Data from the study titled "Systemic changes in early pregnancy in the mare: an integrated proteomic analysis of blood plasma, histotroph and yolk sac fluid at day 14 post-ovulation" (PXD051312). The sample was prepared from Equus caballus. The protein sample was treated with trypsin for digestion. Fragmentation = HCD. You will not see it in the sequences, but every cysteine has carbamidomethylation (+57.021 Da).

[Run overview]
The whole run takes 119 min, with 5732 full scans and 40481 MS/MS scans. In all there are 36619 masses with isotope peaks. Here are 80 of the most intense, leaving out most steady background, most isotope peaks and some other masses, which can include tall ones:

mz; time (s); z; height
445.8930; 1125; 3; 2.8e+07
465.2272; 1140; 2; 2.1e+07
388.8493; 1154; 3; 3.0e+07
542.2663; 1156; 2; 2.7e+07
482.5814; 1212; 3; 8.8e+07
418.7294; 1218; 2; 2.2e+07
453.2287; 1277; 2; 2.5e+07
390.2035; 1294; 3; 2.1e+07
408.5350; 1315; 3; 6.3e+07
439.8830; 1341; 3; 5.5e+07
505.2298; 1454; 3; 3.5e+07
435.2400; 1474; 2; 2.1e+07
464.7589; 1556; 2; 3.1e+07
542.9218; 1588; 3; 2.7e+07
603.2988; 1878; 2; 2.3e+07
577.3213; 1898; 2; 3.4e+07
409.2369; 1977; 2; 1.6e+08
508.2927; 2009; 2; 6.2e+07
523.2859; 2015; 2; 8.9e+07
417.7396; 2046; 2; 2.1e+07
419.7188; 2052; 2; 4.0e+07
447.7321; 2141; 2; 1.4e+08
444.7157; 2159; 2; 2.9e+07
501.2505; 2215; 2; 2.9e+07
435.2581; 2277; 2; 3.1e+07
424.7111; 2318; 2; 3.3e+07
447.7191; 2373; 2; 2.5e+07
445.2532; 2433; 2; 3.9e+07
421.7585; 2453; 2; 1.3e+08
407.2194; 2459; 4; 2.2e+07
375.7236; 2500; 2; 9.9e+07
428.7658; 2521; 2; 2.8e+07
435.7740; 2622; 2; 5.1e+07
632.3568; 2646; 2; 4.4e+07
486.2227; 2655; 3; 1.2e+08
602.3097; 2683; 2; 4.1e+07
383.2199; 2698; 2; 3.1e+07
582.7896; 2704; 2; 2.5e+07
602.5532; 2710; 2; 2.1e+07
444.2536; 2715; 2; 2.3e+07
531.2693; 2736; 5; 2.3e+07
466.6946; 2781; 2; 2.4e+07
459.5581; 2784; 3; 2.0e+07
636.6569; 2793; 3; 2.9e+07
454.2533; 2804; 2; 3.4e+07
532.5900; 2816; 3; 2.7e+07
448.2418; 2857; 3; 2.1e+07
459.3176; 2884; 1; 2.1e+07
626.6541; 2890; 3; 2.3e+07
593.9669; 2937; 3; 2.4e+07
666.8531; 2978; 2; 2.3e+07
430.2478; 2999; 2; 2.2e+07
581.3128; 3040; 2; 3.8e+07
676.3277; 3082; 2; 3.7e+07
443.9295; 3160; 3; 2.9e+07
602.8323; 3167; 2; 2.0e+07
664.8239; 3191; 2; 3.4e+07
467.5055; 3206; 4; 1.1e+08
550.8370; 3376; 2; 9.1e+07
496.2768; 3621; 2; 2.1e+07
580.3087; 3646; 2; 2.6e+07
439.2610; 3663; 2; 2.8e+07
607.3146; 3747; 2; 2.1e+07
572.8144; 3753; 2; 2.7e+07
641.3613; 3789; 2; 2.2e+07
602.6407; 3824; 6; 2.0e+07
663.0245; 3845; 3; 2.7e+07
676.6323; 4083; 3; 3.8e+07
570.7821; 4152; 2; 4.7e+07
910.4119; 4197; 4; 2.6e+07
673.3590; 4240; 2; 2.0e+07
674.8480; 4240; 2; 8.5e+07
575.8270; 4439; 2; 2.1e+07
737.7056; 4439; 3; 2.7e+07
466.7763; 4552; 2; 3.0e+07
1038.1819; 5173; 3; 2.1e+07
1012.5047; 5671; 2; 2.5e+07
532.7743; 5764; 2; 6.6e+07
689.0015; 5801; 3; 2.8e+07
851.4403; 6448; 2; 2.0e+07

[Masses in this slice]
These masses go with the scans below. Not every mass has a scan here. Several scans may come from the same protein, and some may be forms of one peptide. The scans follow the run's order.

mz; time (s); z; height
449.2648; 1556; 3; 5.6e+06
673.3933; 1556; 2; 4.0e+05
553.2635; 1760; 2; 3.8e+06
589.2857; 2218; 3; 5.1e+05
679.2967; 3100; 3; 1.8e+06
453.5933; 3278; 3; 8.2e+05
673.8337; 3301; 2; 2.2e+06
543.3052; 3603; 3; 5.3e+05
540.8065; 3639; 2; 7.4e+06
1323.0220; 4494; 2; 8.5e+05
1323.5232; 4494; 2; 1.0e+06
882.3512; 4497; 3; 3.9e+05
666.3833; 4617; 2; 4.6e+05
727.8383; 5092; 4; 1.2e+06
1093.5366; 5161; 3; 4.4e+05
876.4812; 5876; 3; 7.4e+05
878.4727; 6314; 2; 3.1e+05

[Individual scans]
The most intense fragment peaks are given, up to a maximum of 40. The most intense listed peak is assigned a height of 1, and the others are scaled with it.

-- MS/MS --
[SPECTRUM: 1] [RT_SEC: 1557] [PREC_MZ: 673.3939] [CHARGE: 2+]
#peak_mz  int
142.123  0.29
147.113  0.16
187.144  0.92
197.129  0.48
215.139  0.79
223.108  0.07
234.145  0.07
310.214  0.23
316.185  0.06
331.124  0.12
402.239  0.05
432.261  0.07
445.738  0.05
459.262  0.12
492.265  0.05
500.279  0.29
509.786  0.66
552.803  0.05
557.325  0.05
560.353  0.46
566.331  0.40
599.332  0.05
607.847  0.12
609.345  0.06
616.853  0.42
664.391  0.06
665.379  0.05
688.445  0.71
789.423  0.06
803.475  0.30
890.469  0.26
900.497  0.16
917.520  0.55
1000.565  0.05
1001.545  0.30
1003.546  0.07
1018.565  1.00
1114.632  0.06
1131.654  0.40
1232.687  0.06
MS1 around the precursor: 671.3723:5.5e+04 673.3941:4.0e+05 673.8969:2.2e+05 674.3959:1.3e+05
What it could be:
1. ITITNDKGRLSK 0.99
From: Heat shock cognate 71 kDa protein (HSPA8, A2Q0Z1)
Ion assignments: 147.113 y1 | 187.144 a2 | 197.129 b2-H2O | 215.139 b2 | 234.145 y2 | 310.214 b3-H2O | 316.185 internal TIT | 331.124 internal TND | 402.239 y7^2 | 459.262 y8^2 | 500.279 b9^2 | 509.786 y9^2 | 557.325 y10-H2O^2 | 560.353 y5 | 566.331 y10^2 | 607.847 y11-H2O^2 | 616.853 y11^2 | 664.391 prec-H2O^2 | 688.445 y6 | 803.475 y7 | 900.497 y8-NH3 | 917.520 y8 | 1000.565 y9-H2O | 1001.545 y9-NH3 | 1018.565 y9 | 1114.632 y10-NH3 | 1131.654 y10 | 1232.687 y11

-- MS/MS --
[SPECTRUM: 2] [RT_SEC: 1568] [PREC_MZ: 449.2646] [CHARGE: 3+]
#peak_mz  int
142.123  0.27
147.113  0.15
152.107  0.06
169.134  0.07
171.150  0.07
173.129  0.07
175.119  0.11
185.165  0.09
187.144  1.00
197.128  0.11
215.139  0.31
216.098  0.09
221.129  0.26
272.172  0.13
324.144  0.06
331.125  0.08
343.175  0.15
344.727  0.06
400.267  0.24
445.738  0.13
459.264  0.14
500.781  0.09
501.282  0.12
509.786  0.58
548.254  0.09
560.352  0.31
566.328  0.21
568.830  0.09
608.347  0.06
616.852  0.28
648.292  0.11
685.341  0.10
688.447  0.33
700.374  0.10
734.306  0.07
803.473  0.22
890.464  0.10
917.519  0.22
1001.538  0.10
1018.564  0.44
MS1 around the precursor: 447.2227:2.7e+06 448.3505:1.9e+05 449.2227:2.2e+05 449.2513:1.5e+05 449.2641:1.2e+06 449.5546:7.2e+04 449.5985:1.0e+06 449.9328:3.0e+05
The same neutral mass as scan 1, at another charge and at about the same time. The peaks in common include scan 1's y6, y7, y8, y8^2, y9, y9^2, y10^2 and y11^2.
What it could be:
1. ITITNDKGRLSK 0.99
From: Heat shock cognate 71 kDa protein (HSPA8, A2Q0Z1)
Ion assignments: 147.113 y1 | 187.144 a2 | 197.128 b2-H2O | 215.139 b2 | 216.098 internal TN | 331.125 internal TND | 344.727 y6^2 | 459.264 y8^2 | 500.781 y9-H2O^2 | 509.786 y9^2 | 560.352 y5 | 566.328 y10^2 | 616.852 y11^2 | 688.447 y6 | 803.473 y7 | 917.519 y8 | 1001.538 y9-NH3 | 1018.564 y9

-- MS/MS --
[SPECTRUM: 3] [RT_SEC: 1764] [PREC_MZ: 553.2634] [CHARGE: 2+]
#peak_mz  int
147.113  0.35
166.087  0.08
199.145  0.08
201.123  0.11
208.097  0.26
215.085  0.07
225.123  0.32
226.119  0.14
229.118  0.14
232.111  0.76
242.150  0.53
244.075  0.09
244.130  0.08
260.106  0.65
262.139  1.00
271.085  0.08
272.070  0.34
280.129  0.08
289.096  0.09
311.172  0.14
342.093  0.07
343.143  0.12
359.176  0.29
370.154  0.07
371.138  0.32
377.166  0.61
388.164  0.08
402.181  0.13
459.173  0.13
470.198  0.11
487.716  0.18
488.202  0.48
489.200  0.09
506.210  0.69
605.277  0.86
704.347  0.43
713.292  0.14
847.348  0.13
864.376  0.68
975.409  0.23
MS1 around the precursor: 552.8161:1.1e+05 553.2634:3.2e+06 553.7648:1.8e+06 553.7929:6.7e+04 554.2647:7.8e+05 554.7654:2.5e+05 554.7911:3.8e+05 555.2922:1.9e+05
What it could be:
1. IQCVVEDDK 0.99
From: Elongation factor 1-delta (EEF1D, A0A9L0TU59)
Ion assignments: 147.113 y1 | 199.145 internal VV | 201.123 internal VE-CO | 225.123 b2-NH3 | 229.118 internal VE | 232.111 internal CV-CO | 242.150 b2 | 244.130 y2-H2O | 260.106 internal CV | 262.139 y2 | 289.096 internal QC | 359.176 internal CVV | 377.166 y3 | 388.164 internal QCV | 402.181 b3 | 459.173 internal VEDD | 487.716 y8-H2O^2 | 488.202 y4-H2O | 506.210 y4 | 605.277 y5 | 704.347 y6 | 847.348 y7-NH3 | 864.376 y7 | 975.409 y8-NH3

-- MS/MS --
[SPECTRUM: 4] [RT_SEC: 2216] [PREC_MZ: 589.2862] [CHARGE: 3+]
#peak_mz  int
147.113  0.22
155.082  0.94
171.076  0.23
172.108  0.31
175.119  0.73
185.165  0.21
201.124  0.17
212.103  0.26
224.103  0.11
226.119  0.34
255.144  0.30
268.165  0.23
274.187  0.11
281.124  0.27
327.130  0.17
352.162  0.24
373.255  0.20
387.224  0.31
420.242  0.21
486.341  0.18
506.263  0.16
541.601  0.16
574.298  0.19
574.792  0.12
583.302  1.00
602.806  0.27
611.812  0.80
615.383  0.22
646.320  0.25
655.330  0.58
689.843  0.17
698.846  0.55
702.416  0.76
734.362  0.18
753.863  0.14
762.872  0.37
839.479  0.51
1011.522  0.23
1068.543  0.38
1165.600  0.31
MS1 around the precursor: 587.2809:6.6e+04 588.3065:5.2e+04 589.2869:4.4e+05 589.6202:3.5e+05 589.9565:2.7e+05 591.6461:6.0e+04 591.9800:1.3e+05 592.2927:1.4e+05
What it could be:
1. SGPGASSGPGGDHSELVVR 0.99
From: Elongation factor 1-delta (EEF1D, A0A9L0TU59)
Ion assignments: 155.082 internal GP | 175.119 y1 | 212.103 internal GPG | 224.103 b3-H2O | 226.119 internal PGA | 274.187 y2 | 281.124 b4-H2O | 327.130 internal PGGD | 352.162 b5-H2O | 373.255 y3 | 420.242 y7^2 | 486.341 y4 | 506.263 y9^2 | 574.298 y11-H2O^2 | 574.792 y11-NH3^2 | 583.302 y11^2 | 602.806 y12-H2O^2 | 611.812 y12^2 | 615.383 y5 | 646.320 y13-H2O^2 | 655.330 y13^2 | 689.843 y14-H2O^2 | 698.846 y14^2 | 702.416 y6 | 734.362 y15^2 | 753.863 y16-H2O^2 | 762.872 y16^2 | 839.479 y7 | 1011.522 y9 | 1068.543 y10 | 1165.600 y11

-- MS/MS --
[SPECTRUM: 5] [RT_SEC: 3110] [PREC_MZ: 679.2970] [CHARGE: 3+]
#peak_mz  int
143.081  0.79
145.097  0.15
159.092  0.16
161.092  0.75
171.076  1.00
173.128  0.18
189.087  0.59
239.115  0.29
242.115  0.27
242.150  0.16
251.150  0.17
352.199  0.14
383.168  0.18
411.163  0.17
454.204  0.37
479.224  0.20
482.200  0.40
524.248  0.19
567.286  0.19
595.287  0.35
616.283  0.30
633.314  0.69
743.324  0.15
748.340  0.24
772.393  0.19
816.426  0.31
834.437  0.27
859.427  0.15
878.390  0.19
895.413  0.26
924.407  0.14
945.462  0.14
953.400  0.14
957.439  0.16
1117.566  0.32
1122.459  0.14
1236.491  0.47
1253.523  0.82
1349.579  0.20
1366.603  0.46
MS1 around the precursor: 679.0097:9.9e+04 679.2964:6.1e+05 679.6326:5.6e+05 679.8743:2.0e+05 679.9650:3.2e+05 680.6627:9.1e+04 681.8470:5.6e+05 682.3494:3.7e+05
What it could be:
1. STAGDTHLGGEDFDNRMVN 0.90
From: Heat shock cognate 71 kDa protein (HSPA8, A2Q0Z1)
Ion assignments: 161.092 a2 | 171.076 b2-H2O | 189.087 b2 | 239.115 internal TH | 242.115 b3-H2O | 251.150 internal HL | 352.199 internal THL | 411.163 internal GDTH | 616.283 y5-NH3 | 633.314 y5 | 743.324 y13-H2O^2 | 748.340 y6 | 878.390 y7-NH3 | 895.413 y7 | 924.407 y17^2 | 1122.459 y9-NH3 | 1236.491 y11-NH3 | 1253.523 y11 | 1349.579 y12-NH3 | 1366.603 y12

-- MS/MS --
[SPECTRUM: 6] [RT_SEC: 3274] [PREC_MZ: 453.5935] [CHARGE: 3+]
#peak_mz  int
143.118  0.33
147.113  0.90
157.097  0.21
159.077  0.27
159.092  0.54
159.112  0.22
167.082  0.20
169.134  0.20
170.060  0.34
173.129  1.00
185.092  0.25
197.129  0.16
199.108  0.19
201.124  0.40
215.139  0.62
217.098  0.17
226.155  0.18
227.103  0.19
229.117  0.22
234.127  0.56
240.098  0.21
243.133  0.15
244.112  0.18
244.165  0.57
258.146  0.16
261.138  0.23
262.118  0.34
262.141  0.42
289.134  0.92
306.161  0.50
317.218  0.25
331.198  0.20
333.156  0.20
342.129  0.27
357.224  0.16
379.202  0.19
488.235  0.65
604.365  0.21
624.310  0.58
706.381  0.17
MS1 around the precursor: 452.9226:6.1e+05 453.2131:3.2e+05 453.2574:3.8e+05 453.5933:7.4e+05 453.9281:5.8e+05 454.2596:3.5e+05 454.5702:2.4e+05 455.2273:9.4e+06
What it could be:
1. IEPSVNFLKSPK 0.30
From: Lectin, mannose binding 2 (LMAN2, F6Q8G7), if the peptide is right
Ion assignments: 147.113 y1 | 157.097 y3-H2O^2 | 215.139 a2 | 226.155 y2-H2O | 243.133 b2 | 244.165 y2 | 331.198 y3

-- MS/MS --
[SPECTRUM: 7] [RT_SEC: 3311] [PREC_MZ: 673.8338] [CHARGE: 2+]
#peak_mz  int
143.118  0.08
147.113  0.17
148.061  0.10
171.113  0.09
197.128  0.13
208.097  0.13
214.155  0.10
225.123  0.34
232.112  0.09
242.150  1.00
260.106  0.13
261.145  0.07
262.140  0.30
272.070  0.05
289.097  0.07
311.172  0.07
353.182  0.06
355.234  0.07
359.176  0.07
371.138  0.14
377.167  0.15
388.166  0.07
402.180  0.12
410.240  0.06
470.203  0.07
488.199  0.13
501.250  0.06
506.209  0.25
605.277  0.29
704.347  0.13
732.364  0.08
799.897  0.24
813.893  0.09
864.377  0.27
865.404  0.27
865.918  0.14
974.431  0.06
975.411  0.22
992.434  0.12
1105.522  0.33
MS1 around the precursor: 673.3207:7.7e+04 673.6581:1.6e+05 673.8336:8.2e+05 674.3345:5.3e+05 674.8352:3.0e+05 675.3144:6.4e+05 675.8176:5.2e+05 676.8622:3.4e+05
Relative to scan 3, this peptide measures about 241.14 Da heavier. Recurring here: scan 3's b2, y1, y2, y3, y4, y5, y6 and y7.
What it could be:
1. LQIQCVVEDDK 0.99
From: Elongation factor 1-delta (EEF1D, A0A9L0TU59)
Ion assignments: 147.113 y1 | 214.155 a2 | 225.123 b2-NH3 | 232.112 internal CV-CO | 242.150 b2 | 260.106 internal CV | 262.140 y2 | 289.097 internal QC | 355.234 b3 | 359.176 internal CVV | 377.167 y3 | 388.166 internal QCV | 402.180 internal IQC | 488.199 y4-H2O | 501.250 internal IQCV | 506.209 y4 | 605.277 y5 | 704.347 y6 | 864.377 y7 | 974.431 y8-H2O | 975.411 y8-NH3 | 992.434 y8 | 1105.522 y9

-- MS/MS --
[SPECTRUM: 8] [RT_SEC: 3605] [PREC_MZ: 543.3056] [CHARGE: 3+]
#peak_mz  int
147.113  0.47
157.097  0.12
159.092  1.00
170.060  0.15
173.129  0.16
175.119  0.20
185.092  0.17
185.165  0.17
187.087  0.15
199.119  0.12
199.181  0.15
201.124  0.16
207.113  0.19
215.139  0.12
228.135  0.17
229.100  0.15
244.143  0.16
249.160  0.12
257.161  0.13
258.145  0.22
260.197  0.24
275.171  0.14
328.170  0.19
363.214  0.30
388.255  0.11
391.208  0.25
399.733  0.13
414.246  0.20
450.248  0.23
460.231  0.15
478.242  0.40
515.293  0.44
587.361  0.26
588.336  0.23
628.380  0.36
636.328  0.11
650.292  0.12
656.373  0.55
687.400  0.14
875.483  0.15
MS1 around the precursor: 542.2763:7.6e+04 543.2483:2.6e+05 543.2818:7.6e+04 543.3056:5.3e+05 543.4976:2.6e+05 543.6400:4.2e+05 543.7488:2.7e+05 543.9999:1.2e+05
What it could be:
1. RSLGELPSTVEALQK 0.99
From: Cytoskeleton associated protein 4 (CKAP4, F6VUR4)
Ion assignments: 147.113 y1 | 244.143 b2 | 257.161 y2-H2O | 258.145 y2-NH3 | 275.171 y2 | 388.255 y3 | 414.246 b4 | 588.336 y5 | 628.380 a6 | 656.373 b6 | 687.400 y6 | 875.483 y8

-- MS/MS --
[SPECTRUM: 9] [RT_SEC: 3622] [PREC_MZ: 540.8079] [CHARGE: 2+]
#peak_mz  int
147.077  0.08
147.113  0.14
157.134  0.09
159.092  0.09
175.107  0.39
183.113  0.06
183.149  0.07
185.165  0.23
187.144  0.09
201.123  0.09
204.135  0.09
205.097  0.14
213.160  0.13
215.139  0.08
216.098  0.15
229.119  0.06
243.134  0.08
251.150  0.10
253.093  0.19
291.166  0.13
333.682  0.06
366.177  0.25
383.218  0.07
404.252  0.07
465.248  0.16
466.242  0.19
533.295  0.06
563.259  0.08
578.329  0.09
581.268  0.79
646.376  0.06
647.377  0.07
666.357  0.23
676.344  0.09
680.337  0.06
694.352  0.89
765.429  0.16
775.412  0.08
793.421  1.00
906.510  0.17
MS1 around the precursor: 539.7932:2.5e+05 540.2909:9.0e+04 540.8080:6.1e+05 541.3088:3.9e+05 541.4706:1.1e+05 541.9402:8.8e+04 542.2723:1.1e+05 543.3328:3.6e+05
What it could be:
1. SQIHDIVLVG 0.99
From: Heat shock cognate 71 kDa protein (HSPA8, A2Q0Z1)
Ion assignments: 175.107 y2 | 185.165 internal IV-CO | 201.123 internal DI-CO | 213.160 internal IV | 216.098 b2 | 229.119 internal DI | 251.150 internal IH | 253.093 internal HD | 366.177 internal IHD | 465.248 internal HDIV | 466.242 b4 | 563.259 b5-H2O | 581.268 b5 | 666.357 a6 | 676.344 b6-H2O | 694.352 b6 | 765.429 a7 | 775.412 b7-H2O | 793.421 b7 | 906.510 b8

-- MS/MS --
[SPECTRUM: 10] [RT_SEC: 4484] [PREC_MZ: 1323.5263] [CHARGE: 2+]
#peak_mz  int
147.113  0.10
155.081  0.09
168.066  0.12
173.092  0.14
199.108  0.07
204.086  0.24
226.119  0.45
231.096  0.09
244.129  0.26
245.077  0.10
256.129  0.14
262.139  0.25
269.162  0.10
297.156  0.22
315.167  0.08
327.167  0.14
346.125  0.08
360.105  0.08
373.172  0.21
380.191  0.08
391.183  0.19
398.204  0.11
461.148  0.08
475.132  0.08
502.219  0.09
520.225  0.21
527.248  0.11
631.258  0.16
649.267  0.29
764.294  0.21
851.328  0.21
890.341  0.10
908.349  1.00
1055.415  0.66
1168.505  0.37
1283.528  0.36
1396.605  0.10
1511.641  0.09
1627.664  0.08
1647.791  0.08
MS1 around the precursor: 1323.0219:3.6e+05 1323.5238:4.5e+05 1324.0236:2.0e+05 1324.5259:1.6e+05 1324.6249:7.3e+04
What it could be:
1. AATATEDDEDDDIDLFGSDEEEDK with an M+1 precursor 0.99
From: Elongation factor 1-delta (EEF1D, A0A9L0TU59)
Ion assignments: 147.113 y1 | 155.081 internal AT-H2O | 173.092 internal AT | 226.119 b3-H2O | 231.096 internal TE | 244.129 b3 | 245.077 internal ED | 262.139 y2 | 297.156 b4-H2O | 315.167 b4 | 346.125 internal TED | 360.105 internal EDD | 373.172 y3-H2O | 391.183 y3 | 398.204 b5-H2O | 461.148 internal TEDD | 475.132 internal DDED | 502.219 y4-H2O | 520.225 y4 | 527.248 b6-H2O | 631.258 y5-H2O | 649.267 y5 | 764.294 y6 | 851.328 y7 | 890.341 y8-H2O | 908.349 y8 | 1055.415 y9 | 1168.505 y10 | 1283.528 y11 | 1396.605 y12 | 1511.641 y13

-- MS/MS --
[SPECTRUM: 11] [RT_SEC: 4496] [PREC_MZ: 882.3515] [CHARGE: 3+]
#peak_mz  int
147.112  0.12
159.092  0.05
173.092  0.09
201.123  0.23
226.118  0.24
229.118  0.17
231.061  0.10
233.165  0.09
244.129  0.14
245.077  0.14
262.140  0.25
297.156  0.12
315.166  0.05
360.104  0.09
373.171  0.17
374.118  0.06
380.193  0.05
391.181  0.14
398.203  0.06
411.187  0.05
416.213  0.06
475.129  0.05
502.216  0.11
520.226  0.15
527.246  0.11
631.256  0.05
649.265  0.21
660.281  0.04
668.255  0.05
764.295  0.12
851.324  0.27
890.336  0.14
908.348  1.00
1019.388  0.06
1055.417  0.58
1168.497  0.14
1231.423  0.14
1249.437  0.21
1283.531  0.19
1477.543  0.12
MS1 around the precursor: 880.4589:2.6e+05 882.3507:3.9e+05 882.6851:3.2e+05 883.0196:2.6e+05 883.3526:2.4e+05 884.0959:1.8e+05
What it could be:
1. AATATEDDEDDDIDLFGSDEEEDK 0.99
From: Elongation factor 1-delta (EEF1D, A0A9L0TU59)
Ion assignments: 147.112 y1 | 173.092 internal AT | 201.123 internal DI-CO | 226.118 b3-H2O | 229.118 internal DI | 231.061 internal DD | 244.129 b3 | 245.077 internal ED | 262.140 y2 | 297.156 b4-H2O | 315.166 b4 | 360.104 internal EDD | 373.171 y3-H2O | 374.118 internal DEE | 391.181 y3 | 398.203 b5-H2O | 416.213 b5 | 475.129 internal DDED | 502.216 y4-H2O | 520.226 y4 | 527.246 b6-H2O | 631.256 y5-H2O | 649.265 y5 | 660.281 b7 | 764.295 y6 | 851.324 y7 | 890.336 y8-H2O | 908.348 y8 | 1019.388 b10 | 1055.417 y9 | 1168.497 y10 | 1231.423 b12-H2O | 1249.437 b12 | 1283.531 y11 | 1477.543 b14

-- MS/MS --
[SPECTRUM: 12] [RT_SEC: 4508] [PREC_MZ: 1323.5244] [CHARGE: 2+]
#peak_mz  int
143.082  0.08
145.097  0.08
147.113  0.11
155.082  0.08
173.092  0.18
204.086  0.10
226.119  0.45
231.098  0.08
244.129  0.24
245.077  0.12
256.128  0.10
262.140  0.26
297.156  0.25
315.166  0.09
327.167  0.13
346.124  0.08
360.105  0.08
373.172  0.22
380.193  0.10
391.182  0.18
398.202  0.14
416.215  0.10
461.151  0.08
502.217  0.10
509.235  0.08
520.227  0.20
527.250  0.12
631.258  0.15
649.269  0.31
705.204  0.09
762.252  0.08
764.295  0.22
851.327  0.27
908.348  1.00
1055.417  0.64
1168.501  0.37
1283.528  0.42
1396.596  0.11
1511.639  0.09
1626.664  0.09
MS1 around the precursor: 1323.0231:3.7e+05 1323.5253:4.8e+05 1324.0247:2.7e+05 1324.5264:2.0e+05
What it could be:
1. AATATEDDEDDDIDLFGSDEEEDK with an M+1 precursor 0.99
From: Elongation factor 1-delta (EEF1D, A0A9L0TU59)
Ion assignments: 143.082 b2 | 145.097 internal AT-CO | 147.113 y1 | 155.082 internal AT-H2O | 173.092 internal AT | 226.119 b3-H2O | 231.098 internal TE | 244.129 b3 | 245.077 internal ED | 262.140 y2 | 297.156 b4-H2O | 315.166 b4 | 346.124 internal TED | 360.105 internal EDD | 373.172 y3-H2O | 391.182 y3 | 398.202 b5-H2O | 416.215 b5 | 461.151 internal TEDD | 502.217 y4-H2O | 520.227 y4 | 527.250 b6-H2O | 631.258 y5-H2O | 649.269 y5 | 764.295 y6 | 851.327 y7 | 908.348 y8 | 1055.417 y9 | 1168.501 y10 | 1283.528 y11 | 1511.639 y13 | 1626.664 y14

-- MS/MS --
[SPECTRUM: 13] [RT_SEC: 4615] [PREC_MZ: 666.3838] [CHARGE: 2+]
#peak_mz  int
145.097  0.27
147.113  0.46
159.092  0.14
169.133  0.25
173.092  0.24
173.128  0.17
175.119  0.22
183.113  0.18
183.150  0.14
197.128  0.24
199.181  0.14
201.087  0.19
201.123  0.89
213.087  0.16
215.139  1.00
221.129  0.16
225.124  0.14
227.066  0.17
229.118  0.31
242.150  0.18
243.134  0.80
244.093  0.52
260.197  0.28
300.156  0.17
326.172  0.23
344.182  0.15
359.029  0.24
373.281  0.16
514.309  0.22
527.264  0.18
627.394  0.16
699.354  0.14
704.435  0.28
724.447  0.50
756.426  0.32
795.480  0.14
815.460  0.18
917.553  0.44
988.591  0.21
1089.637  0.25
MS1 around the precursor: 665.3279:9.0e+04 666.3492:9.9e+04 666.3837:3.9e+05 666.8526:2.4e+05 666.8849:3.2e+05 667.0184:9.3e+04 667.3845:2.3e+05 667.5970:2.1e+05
What it could be:
1. LETAGGVMTVLIK 0.50
2. IETAGGVMTVLIK 0.50
These differ only by I and L, which have the same mass.
From: Heat shock cognate 71 kDa protein (HSPA8, A2Q0Z1)
Ion assignments for the first candidate: 147.113 y1 | 215.139 a2 | 225.124 b2-H2O | 243.134 b2 | 260.197 y2 | 326.172 b3-H2O | 344.182 b3 | 373.281 y3 | 704.435 y6 | 917.553 y9 | 988.591 y10 | 1089.637 y11

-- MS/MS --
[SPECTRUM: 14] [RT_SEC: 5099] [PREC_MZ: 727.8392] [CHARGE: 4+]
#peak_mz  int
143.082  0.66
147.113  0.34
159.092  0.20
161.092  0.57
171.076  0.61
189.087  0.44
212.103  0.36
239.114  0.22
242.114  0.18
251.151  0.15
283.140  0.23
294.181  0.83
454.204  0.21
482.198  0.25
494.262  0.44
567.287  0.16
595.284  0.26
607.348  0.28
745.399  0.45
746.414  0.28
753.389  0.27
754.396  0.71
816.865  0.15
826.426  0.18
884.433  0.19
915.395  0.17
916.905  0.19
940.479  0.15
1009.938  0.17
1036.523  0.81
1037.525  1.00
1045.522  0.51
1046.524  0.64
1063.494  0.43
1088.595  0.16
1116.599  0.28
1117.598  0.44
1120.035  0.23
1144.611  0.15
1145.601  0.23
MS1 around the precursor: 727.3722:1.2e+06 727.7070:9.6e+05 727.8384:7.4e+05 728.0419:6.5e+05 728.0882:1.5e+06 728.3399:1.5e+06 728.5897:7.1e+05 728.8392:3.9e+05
What it could be:
1. STAGDTHLGGEDFDNRMVNHFIAEFK 0.90
From: Heat shock cognate 71 kDa protein (HSPA8, A2Q0Z1)
Ion assignments: 147.113 y1 | 161.092 a2 | 171.076 b2-H2O | 189.087 b2 | 242.114 b3-H2O | 294.181 y2 | 494.262 y4 | 607.348 y5 | 753.389 y12^2 | 884.433 y14^2 | 1063.494 y18^2 | 1120.035 y19^2

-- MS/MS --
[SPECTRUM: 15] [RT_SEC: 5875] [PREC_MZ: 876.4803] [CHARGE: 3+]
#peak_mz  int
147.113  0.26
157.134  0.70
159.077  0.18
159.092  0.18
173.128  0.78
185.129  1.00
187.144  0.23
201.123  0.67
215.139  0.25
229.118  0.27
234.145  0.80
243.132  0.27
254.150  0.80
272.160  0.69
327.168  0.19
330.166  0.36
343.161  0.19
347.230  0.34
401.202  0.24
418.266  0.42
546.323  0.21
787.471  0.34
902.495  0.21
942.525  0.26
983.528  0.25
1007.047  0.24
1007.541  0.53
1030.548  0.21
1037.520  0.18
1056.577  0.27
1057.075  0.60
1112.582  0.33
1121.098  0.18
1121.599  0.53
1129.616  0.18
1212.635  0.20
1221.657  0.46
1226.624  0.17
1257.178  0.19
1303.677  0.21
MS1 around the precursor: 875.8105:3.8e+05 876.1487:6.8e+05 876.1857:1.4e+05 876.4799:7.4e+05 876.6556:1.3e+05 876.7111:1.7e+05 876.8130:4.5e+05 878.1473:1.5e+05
What it could be:
1. IASLEVENQSLRGVVQDLQQAISK with an M+2 precursor 0.99
From: Elongation factor 1-delta (EEF1D, A0A9L0TU59)
Ion assignments: 147.113 y1 | 157.134 a2 | 159.077 internal AS | 185.129 b2 | 201.123 y4-NH3^2 | 215.139 internal LE-CO | 229.118 internal EV | 234.145 y2 | 243.132 internal LE | 254.150 b3-H2O | 272.160 b3 | 330.166 internal SLE | 343.161 internal VEN | 347.230 y3 | 401.202 internal ASLE | 418.266 y4 | 546.323 y5 | 787.471 y7 | 902.495 y8 | 942.525 y17^2 | 1007.047 y18^2 | 1007.541 y18^2 M+1 | 1030.548 y9 | 1056.577 y19^2 | 1057.075 y19^2 M+1 | 1112.582 y10-NH3 | 1121.098 y20^2 | 1121.599 y20^2 M+1 | 1129.616 y10 | 1212.635 y22-NH3^2

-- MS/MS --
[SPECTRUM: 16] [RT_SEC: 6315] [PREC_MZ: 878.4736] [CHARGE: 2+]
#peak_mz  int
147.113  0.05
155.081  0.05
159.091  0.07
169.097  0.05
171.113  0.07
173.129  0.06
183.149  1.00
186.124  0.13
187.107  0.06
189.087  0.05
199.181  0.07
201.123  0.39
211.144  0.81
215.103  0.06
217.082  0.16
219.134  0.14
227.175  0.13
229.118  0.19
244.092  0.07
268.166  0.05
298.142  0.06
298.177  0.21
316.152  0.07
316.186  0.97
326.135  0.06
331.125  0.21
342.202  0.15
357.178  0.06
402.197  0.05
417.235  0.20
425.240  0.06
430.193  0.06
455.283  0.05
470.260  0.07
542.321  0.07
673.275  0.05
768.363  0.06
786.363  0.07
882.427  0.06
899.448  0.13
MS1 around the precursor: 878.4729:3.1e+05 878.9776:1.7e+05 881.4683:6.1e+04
What it could be:
1. SENVQDLLLLDVTPLS 0.99
From: Heat shock cognate 71 kDa protein (HSPA8, A2Q0Z1)
Ion assignments: 183.149 internal PL-CO | 187.107 internal DV-CO | 189.087 a2 | 199.181 internal LL-CO | 201.123 y2-H2O | 211.144 internal PL | 215.103 internal DV | 217.082 b2 | 219.134 y2 | 227.175 internal LL | 229.118 internal DL | 244.092 internal EN | 298.142 internal DVT-H2O | 298.177 y3-H2O | 316.152 internal DVT | 316.186 y3 | 331.125 b3 | 342.202 internal DLL | 357.178 internal QDL | 402.197 a4 | 417.235 y4 | 430.193 b4 | 455.283 internal DLLL | 470.260 internal QDLL | 673.275 b6 | 786.363 b7 | 882.427 b8-NH3 | 899.448 b8

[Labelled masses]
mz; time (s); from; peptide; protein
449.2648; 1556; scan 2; ITITNDKGRLSK; HSPA8
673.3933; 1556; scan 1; ITITNDKGRLSK; HSPA8
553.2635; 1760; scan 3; IQCVVEDDK; EEF1D
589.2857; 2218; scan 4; SGPGASSGPGGDHSELVVR; EEF1D
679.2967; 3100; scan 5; STAGDTHLGGEDFDNRMVN; HSPA8
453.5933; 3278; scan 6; IEPSVNFLKSPK (only a guess); LMAN2, if the peptide is right
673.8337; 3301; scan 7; LQIQCVVEDDK; EEF1D
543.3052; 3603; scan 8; RSLGELPSTVEALQK; CKAP4
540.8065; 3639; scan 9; SQIHDIVLVG; HSPA8
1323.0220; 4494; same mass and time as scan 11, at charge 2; AATATEDDEDDDIDLFGSDEEEDK; EEF1D
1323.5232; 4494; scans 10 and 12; AATATEDDEDDDIDLFGSDEEEDK with an M+1 precursor; EEF1D
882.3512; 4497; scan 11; AATATEDDEDDDIDLFGSDEEEDK; EEF1D
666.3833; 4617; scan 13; LETAGGVMTVLIK (I or L uncertain); HSPA8
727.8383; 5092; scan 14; STAGDTHLGGEDFDNRMVNHFIAEFK; HSPA8
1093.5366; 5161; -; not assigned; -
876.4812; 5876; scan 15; IASLEVENQSLRGVVQDLQQAISK with an M+2 precursor; EEF1D
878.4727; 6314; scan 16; SENVQDLLLLDVTPLS; HSPA8

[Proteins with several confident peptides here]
- Scans 1, 2, 5, 9, 13, 14 and 16: 6 peptides of Heat shock cognate 71 kDa protein (HSPA8, A2Q0Z1). These scans cover residues 221-246, 329-338, 385-400, 403-415 and 501-512 of its 646 residues.
- Scans 3, 4, 7, 10, 11, 12 and 15: 5 peptides of Elongation factor 1-delta (EEF1D, A0A9L0TU59). These scans cover residues 517-559, 597-620 and 694-704 of its 732 residues.